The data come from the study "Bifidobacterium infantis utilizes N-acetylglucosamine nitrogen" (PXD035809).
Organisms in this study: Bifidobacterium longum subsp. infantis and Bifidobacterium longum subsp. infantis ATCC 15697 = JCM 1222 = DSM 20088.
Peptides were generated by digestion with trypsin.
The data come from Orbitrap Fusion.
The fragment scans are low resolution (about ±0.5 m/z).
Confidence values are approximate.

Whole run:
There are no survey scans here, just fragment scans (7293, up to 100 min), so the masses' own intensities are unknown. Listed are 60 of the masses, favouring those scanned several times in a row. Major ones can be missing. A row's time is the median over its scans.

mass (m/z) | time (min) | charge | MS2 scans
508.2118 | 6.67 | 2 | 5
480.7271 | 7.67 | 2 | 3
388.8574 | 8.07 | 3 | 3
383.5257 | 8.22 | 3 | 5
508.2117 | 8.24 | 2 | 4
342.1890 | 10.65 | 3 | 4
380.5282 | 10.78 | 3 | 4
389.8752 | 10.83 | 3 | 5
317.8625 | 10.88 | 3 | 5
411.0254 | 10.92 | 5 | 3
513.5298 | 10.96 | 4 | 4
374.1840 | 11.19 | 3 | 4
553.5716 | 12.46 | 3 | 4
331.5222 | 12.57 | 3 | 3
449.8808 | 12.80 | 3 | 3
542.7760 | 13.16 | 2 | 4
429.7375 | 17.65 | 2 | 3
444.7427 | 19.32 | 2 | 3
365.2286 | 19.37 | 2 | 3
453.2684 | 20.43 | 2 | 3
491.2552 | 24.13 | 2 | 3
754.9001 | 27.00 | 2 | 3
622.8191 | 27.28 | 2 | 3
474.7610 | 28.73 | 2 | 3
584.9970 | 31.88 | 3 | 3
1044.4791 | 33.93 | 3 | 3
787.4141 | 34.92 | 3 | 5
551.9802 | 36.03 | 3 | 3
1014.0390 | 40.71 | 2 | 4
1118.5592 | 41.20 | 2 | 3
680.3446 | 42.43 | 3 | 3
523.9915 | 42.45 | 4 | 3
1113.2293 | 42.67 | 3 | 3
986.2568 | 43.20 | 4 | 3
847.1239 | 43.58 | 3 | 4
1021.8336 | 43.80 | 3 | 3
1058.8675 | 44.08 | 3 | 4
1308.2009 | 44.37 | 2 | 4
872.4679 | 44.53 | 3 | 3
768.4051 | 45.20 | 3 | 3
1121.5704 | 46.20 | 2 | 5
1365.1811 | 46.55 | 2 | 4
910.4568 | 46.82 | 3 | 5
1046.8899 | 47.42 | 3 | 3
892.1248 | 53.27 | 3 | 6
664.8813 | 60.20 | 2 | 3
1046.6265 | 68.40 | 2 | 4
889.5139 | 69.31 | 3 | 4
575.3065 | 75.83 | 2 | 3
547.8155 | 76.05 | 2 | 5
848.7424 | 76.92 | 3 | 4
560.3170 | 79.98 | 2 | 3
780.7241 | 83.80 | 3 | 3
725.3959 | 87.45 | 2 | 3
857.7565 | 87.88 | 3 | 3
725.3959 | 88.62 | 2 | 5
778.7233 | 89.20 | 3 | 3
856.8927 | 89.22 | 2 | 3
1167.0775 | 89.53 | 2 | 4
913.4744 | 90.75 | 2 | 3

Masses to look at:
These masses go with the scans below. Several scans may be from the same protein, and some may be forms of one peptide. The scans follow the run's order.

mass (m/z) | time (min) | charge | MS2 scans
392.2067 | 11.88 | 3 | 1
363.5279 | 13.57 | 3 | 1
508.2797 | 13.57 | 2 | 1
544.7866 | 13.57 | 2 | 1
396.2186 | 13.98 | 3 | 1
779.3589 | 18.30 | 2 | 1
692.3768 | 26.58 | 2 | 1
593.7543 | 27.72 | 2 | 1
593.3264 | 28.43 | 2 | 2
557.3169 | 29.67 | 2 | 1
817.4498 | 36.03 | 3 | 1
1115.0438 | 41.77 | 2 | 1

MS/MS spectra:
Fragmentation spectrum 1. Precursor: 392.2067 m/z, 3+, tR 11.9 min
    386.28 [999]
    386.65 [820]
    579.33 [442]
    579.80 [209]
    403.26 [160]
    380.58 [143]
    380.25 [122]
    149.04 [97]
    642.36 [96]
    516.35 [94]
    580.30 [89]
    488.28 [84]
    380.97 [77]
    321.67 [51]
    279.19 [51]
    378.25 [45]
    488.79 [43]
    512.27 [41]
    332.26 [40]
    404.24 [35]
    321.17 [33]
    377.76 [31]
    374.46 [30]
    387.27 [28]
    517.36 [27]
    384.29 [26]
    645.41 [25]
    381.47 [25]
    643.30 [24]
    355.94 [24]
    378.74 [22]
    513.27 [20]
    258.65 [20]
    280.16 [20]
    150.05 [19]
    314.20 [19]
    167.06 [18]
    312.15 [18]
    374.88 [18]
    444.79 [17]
Fragment annotation: 332.26 y3+; 403.26 y4+; 516.35 y5+; 645.41 y6+; 488.28 y9++; 512.27 b5-H2O+; 642.36 b6-NH3+; 404.24 y4+ isotope; 517.36 y5+ isotope; 643.30 b6-NH3+ isotope
Peptide call: QASDKELANAK
Conf.: 99%
From: Allergen V5/Tpx-1 family protein (Blon_1259, B7GRB7)

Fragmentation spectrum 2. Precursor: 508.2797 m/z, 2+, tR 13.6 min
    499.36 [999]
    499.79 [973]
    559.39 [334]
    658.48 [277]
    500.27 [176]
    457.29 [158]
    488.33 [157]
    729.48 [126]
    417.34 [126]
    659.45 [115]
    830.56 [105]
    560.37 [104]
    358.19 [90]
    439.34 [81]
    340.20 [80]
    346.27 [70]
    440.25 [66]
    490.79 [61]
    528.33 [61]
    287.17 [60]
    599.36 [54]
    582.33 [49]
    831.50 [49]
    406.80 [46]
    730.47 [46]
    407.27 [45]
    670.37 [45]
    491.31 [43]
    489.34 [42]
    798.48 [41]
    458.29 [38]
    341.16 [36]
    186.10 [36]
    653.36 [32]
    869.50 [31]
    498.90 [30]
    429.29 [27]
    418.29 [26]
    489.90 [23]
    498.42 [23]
Fragment annotation: 346.27 y3+; 417.34 y4+; 488.33 y5+; 559.39 y6+; 658.48 y7+; 729.48 y8+; 830.56 y9+; 186.10 b2+; 287.17 b3+; 358.19 b4+; 457.29 b5+; 528.33 b6+; 599.36 b7+; 670.37 b8+; 798.48 b9+; 869.50 b10+; 340.20 b4-H2O+; 439.34 b5-H2O+; 582.33 b7-NH3+; 653.36 b8-NH3+; 429.29 a5+; 499.36 p-H2O++; 418.29 y4+ isotope; 458.29 b5+ isotope; 489.34 y5+ isotope; 560.37 y6+ isotope; 659.45 y7+ isotope; 730.47 y8+ isotope; 831.50 y9+ isotope
Peptide call: ANTAVAAAQAK
Conf.: 99%
From: Allergen V5/Tpx-1 family protein (Blon_1259, B7GRB7)

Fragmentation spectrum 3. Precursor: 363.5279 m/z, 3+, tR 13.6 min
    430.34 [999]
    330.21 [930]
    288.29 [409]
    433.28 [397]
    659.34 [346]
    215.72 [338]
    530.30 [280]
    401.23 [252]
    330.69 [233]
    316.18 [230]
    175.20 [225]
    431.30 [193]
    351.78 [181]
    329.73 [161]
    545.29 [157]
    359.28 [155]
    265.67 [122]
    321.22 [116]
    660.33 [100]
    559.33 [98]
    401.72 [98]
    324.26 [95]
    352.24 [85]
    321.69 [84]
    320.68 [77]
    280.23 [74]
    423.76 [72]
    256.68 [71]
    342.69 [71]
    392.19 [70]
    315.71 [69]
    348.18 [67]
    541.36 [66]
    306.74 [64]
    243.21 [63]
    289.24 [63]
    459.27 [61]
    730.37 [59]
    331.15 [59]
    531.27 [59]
Fragment annotation: 175.20 y1+; 288.29 y2+; 359.28 y3+; 430.34 y4+; 215.72 y4++; 559.33 y5+; 280.23 y5++; 315.71 y6++; 423.76 y8++; 243.21 b2+; 459.27 b4+; 530.30 b5+; 265.67 b5++; 659.34 b6+; 330.21 b6++; 730.37 b7+; 401.23 b8++; 541.36 y5-H2O+; 306.74 y6-H2O++; 256.68 b5-H2O++; 321.22 b6-H2O++; 392.19 b8-H2O++; 531.27 b5+ isotope; 660.33 b6+ isotope
Peptide call: NKTDAEAAIR
Conf.: 99%
From: Allergen V5/Tpx-1 family protein (Blon_1259, B7GRB7)

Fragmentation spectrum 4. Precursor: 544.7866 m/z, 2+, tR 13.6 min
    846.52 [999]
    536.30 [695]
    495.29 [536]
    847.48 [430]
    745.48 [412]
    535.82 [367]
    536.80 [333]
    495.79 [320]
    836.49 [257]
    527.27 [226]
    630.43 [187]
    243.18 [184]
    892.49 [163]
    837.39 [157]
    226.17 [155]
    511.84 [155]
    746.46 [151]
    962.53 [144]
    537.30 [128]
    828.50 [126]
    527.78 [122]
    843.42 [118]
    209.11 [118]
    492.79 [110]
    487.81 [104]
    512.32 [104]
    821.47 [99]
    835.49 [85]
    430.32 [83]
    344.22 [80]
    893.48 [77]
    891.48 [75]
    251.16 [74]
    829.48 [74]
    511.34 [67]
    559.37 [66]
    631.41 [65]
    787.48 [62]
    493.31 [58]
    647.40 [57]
Same neutral mass as scan 3, in a different charge state and at about the same time. Recurring here: that scan's b2+, y4+ and y5+.
Fragment annotation: 430.32 y4+; 559.37 y5+; 630.43 y6+; 745.48 y7+; 846.52 y8+; 487.81 y9++; 243.18 b2+; 344.22 b3+; 828.50 y8-H2O+; 226.17 b2-NH3+; 512.32 b5-H2O+; 535.82 p-H2O++; 746.46 y7+ isotope; 847.48 y8+ isotope
Peptide call: NKTDAEAAIR
Conf.: 99%
From: Allergen V5/Tpx-1 family protein (Blon_1259, B7GRB7)

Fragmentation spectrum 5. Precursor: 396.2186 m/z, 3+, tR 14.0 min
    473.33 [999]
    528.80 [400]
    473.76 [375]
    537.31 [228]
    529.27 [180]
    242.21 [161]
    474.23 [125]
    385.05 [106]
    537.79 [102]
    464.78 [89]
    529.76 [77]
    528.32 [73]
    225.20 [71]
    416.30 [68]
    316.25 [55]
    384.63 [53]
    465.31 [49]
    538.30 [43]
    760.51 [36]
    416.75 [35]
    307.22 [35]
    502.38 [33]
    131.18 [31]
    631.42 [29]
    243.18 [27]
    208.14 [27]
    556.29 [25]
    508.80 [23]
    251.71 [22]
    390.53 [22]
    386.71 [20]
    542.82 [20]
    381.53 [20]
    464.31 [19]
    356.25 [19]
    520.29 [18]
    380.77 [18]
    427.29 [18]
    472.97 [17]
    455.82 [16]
Fragment annotation: 502.38 y4+; 251.71 y4++; 631.42 y5+; 760.51 y6+; 416.30 y7++; 473.33 y8++; 537.31 y9++; 242.21 b2+; 356.25 b3+; 427.29 b4+; 556.29 b5+; 225.20 b2-NH3+
Peptide call: LQNAEENLKK
Conf.: 99%
From: Allergen V5/Tpx-1 family protein (Blon_1259, B7GRB7)

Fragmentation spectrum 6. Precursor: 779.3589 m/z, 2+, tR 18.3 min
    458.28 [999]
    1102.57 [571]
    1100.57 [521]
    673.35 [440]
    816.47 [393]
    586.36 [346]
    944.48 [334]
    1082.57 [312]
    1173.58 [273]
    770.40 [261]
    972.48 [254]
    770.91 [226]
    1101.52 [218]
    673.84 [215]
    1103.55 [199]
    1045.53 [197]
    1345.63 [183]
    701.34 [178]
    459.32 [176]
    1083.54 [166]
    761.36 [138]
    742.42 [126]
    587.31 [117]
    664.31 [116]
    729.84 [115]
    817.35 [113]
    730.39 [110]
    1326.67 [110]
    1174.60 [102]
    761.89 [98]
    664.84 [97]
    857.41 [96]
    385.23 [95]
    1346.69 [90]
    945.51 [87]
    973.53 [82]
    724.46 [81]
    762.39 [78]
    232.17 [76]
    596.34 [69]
Fragment annotation: 232.17 y2+; 458.28 y4+; 586.36 y5+; 701.34 y6+; 816.47 y7+; 944.48 y8+; 1045.53 y9+; 1102.57 y10+; 1173.58 y11+; 1345.63 y13+; 673.35 y13++; 729.84 y14++; 385.23 b4+; 742.42 b8+; 857.41 b9+; 972.48 b10+; 1100.57 b11+; 1326.67 b13+; 664.31 y13-H2O++; 596.34 b7-H2O+; 724.46 b8-H2O+; 1082.57 b11-H2O+; 770.40 p-H2O++; 459.32 y4+ isotope; 587.31 y5+ isotope; 817.35 y7+ isotope; 945.51 y8+ isotope; 973.53 b10+ isotope; 1101.52 b11+ isotope; 1103.55 y10+ isotope; 1174.60 y11+ isotope; 1346.69 y13+ isotope
Peptide call: VLGDAGTQDDQPEGR
Conf.: 99%
From: Phosphoglucosamine mutase (glmM, B7GUF2)

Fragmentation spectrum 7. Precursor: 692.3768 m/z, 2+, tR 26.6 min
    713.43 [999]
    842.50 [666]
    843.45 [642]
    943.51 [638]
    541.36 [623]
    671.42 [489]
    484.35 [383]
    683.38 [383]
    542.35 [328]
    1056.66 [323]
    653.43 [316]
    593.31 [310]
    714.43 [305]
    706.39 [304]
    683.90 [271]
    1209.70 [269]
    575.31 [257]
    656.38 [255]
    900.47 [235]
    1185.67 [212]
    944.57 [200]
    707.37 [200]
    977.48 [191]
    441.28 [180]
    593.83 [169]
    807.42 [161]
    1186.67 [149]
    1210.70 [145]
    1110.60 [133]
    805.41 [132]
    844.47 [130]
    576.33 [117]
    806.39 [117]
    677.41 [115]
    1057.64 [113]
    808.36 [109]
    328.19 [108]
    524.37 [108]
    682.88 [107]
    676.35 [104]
Fragment annotation: 484.35 y4+; 541.36 y5+; 656.38 y6+; 713.43 y7+; 842.50 y8+; 943.51 y9+; 1056.66 y10+; 1185.67 y11+; 593.31 y11++; 328.19 b3+; 441.28 b4+; 671.42 b6+; 900.47 b9+; 1110.60 b11+; 1209.70 b12+; 653.43 b6-H2O+; 524.37 b5-H2O+ or y5-NH3+; 683.38 p-H2O++; 714.43 y7+ isotope; 944.57 y9+ isotope; 1057.64 y10+ isotope; 1186.67 y11+ isotope; 1210.70 b12+ isotope
Peptide call: VVELTEGDGPIVR
Conf.: 99%
From: Peptidyl-prolyl cis-trans isomerase (Blon_1777, B7GTE3)

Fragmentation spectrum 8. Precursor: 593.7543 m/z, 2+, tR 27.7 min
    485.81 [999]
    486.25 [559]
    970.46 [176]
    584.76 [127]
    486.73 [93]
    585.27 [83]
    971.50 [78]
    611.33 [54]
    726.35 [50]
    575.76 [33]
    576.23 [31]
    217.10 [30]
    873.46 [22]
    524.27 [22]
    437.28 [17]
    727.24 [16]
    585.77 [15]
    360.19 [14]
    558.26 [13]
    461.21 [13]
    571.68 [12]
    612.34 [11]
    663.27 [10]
Fragment annotation: 437.28 y3+; 524.27 y4+; 611.33 y5+; 726.35 y6+; 873.46 y7+; 970.46 y8+; 485.81 y8++; 217.10 b2+; 461.21 b4+; 576.23 b5+; 663.27 b6+; 558.26 b5-H2O+; 584.76 p-H2O++; 612.34 y5+ isotope; 727.24 y6+ isotope; 971.50 y8+ isotope
Peptide call: DTPFDSSFDR
Conf.: 99%
From: Peptidyl-prolyl cis-trans isomerase (Blon_1777, B7GTE3)

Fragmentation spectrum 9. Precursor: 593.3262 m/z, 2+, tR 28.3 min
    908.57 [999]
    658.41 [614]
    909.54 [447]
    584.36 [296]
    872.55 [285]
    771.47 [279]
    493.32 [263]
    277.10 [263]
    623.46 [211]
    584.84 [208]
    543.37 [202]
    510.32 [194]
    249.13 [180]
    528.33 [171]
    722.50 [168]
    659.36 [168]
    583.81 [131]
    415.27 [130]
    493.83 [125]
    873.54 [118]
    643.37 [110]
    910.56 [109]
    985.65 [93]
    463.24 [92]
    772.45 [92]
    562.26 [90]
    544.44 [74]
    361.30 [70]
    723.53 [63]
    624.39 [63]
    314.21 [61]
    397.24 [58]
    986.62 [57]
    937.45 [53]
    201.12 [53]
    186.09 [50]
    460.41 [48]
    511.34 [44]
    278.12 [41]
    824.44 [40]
Fragment annotation: 543.37 y5+; 658.41 y6+; 771.47 y7+; 872.55 y8+; 985.65 y9+; 493.32 y9++; 201.12 b2+; 314.21 b3+; 415.27 b4+; 528.33 b5+; 643.37 b6+; 397.24 b4-H2O+; 510.32 b5-H2O+; 722.50 b7-H2O+; 584.36 p-H2O++; 544.44 y5+ isotope; 659.36 y6+ isotope; 723.53 b7-H2O+ isotope; 772.45 y7+ isotope; 873.54 y8+ isotope; 986.62 y9+ isotope
Peptide call: AELTIDPASIR
Conf.: 99%
From: ATP synthase subunit alpha (atpA, B7GTZ1)

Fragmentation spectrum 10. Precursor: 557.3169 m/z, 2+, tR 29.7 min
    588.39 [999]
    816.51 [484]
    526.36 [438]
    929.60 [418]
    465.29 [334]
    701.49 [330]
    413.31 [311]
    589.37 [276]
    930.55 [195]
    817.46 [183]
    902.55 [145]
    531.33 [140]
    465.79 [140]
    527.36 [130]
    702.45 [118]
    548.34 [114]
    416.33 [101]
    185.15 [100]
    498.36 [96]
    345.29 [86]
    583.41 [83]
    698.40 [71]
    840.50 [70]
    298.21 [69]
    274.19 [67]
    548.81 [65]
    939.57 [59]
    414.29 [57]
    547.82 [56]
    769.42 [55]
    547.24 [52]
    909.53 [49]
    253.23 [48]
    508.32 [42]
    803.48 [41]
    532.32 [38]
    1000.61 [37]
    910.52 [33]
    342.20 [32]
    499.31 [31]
Fragment annotation: 274.19 y2+; 345.29 y3+; 416.33 y4+; 531.33 y5+; 588.39 y6+; 701.49 y7+; 816.51 y8+; 929.60 y9+; 465.29 y9++; 1000.61 y10+; 185.15 b2+; 298.21 b3+; 413.31 b4+; 526.36 b5+; 583.41 b6+; 698.40 b7+; 769.42 b8+; 840.50 b9+; 939.57 b10+; 508.32 b5-H2O+; 498.36 a5+; 548.34 p-H2O++; 414.29 b4+ isotope; 527.36 b5+ isotope; 532.32 y5+ isotope; 589.37 y6+ isotope; 702.45 y7+ isotope; 817.46 y8+ isotope; 930.55 y9+ isotope
Peptide call: LALDLGDAAVR
Conf.: 99%
From: Phosphoglucosamine mutase (glmM, B7GUF2)

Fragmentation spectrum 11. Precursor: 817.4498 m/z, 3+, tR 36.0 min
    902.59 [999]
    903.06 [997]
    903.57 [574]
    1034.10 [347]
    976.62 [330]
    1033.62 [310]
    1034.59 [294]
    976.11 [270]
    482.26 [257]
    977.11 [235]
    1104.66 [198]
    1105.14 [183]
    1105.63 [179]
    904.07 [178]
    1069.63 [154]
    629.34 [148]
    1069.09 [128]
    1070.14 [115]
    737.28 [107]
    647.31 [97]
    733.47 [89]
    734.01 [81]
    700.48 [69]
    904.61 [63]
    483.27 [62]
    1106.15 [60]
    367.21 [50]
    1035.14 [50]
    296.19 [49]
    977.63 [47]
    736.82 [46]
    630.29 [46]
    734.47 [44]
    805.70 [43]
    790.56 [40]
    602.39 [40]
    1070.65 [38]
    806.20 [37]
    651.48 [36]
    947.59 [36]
Fragment annotation: 700.48 y6+; 733.47 y13++; 902.59 y16++; 976.11 y17++; 1033.62 y18++; 1069.09 y19++; 1104.66 y20++; 736.82 y20+++; 647.31 b6+; 296.19 b3-H2O+; 367.21 b4-H2O+; 482.26 b5-H2O+; 629.34 b6-H2O+; 483.27 b5-H2O+ isotope; 630.29 b6-H2O+ isotope
Peptide call: ELAADFPQLPQTLINVPNVDKK
Conf.: 90%
From: Phosphoglucosamine mutase (glmM, B7GUF2)

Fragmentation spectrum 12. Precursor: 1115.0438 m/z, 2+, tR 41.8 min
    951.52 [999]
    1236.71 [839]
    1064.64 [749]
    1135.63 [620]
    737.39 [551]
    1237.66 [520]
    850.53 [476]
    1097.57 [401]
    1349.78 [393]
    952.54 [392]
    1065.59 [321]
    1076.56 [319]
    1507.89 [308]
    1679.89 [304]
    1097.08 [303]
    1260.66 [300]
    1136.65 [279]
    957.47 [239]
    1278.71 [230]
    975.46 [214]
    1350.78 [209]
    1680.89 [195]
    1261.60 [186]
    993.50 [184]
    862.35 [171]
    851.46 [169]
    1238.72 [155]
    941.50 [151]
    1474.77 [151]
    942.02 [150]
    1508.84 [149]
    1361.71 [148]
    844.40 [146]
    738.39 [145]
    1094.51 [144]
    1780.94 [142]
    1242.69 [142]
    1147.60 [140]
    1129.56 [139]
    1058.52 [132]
Fragment annotation: 737.39 y6+; 850.53 y7+; 951.52 y8+; 1064.64 y9+; 1135.63 y10+; 1236.71 y11+; 1349.78 y12+; 1507.89 y14+; 1679.89 y16+; 1780.94 y17+; 941.50 y18++; 993.50 b10+; 1094.51 b11+; 1278.71 b13+; 862.35 b9-H2O+; 975.46 b10-H2O+; 1076.56 b11-H2O+; 1147.60 b12-H2O+; 1260.66 b13-H2O+; 1361.71 b14-H2O+; 1474.77 b15-H2O+; 738.39 y6+ isotope; 851.46 y7+ isotope; 952.54 y8+ isotope; 1065.59 y9+ isotope; 1136.65 y10+ isotope; 1237.66 y11+ isotope; 1261.60 b13-H2O+ isotope; 1350.78 y12+ isotope; 1508.84 y14+ isotope; 1680.89 y16+ isotope
Peptide call: EFATTGDGTLTALTLC[+45.9877]NEVVK
Conf.: 90%
From: Phosphoglucosamine mutase (glmM, B7GUF2)

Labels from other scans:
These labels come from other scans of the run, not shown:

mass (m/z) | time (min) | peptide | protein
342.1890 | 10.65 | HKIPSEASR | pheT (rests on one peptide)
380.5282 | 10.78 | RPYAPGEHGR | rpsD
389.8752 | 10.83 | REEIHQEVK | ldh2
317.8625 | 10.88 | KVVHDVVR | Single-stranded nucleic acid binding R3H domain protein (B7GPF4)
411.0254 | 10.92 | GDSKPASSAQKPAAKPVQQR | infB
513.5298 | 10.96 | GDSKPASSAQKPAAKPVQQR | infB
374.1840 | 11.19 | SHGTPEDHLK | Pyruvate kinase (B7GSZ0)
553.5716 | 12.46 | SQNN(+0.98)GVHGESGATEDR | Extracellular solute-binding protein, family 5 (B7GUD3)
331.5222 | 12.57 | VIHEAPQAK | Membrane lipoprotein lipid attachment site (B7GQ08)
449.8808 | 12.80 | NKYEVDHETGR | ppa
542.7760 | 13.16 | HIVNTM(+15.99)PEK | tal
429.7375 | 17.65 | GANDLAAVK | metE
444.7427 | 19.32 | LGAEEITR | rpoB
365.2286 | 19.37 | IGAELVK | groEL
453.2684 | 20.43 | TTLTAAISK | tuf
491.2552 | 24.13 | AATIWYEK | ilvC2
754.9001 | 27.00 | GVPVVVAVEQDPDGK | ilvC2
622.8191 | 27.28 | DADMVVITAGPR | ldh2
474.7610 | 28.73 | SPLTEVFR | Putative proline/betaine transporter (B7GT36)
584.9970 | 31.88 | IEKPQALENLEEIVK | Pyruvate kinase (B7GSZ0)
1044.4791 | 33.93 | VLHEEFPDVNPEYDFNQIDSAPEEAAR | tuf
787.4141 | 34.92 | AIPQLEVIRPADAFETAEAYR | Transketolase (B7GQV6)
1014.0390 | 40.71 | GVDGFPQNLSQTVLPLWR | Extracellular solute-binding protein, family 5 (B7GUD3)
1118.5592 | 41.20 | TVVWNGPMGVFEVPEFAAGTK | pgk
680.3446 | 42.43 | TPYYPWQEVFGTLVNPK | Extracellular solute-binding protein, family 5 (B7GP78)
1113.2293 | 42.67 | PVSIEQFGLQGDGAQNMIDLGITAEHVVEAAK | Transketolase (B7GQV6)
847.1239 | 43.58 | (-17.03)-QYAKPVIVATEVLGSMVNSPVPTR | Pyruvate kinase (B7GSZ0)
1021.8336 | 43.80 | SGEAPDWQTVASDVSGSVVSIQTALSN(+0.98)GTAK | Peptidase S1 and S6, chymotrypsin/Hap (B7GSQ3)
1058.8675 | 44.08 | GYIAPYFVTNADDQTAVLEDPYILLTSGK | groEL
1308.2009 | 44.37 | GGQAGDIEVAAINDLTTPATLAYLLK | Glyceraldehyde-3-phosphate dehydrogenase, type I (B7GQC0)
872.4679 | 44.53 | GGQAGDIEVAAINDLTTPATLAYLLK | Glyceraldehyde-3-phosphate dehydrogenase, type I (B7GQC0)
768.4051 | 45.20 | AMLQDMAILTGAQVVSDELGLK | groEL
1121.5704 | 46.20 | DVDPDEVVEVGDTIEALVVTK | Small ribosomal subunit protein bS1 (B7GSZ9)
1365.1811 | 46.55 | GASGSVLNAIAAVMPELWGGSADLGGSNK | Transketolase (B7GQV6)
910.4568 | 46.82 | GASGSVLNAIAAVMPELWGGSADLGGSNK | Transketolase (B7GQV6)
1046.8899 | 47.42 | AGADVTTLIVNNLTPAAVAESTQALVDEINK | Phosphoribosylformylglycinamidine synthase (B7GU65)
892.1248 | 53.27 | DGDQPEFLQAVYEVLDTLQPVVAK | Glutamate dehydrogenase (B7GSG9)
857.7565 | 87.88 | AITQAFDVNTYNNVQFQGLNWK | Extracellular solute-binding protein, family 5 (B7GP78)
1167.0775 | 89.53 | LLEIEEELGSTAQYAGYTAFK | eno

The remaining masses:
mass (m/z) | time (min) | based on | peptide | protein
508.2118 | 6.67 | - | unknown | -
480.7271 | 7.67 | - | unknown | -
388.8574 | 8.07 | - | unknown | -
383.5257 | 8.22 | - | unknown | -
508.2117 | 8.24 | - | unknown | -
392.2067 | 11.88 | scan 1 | QASDKELANAK | Allergen V5/Tpx-1 family protein (B7GRB7)
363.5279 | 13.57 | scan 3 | NKTDAEAAIR | Allergen V5/Tpx-1 family protein (B7GRB7)
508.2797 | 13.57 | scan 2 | ANTAVAAAQAK | Allergen V5/Tpx-1 family protein (B7GRB7)
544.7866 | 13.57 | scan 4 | NKTDAEAAIR | Allergen V5/Tpx-1 family protein (B7GRB7)
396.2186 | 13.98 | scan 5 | LQNAEENLKK | Allergen V5/Tpx-1 family protein (B7GRB7)
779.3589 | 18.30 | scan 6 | VLGDAGTQDDQPEGR | glmM
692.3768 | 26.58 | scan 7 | VVELTEGDGPIVR | Peptidyl-prolyl cis-trans isomerase (B7GTE3)
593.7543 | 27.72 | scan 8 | DTPFDSSFDR | Peptidyl-prolyl cis-trans isomerase (B7GTE3)
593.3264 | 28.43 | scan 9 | AELTIDPASIR | atpA
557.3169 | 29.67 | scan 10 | LALDLGDAAVR | glmM
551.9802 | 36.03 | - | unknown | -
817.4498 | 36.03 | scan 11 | ELAADFPQLPQTLINVPNVDKK | glmM
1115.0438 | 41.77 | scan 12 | EFATTGDGTLTALTLC[+45.9877]NEVVK | glmM
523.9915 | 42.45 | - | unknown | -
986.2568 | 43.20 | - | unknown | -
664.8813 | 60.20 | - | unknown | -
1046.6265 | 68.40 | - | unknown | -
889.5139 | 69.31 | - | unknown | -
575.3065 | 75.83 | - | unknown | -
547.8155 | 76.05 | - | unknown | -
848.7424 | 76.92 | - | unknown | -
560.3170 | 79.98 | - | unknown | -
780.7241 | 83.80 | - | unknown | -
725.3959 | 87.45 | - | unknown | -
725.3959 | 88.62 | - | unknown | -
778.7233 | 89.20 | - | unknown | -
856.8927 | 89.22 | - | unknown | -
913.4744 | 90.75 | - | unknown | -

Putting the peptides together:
- Scans 1, 2, 3, 4 and 5: 4 peptides of Allergen V5/Tpx-1 family protein (Blon_1259, B7GRB7). These scans cover residues 699-709, 723-732, 818-827 and 868-878 of its 973 residues.
- Scans 6, 10, 11 and 12: 4 peptides of Phosphoglucosamine mutase (glmM, B7GUF2). These scans cover residues 22-47, 348-368 and 375-396 of its 461 residues.
- Scans 7 and 8: 2 peptides of Peptidyl-prolyl cis-trans isomerase (Blon_1777, B7GTE3). These scans cover residues 31-43 and 60-69 of its 135 residues.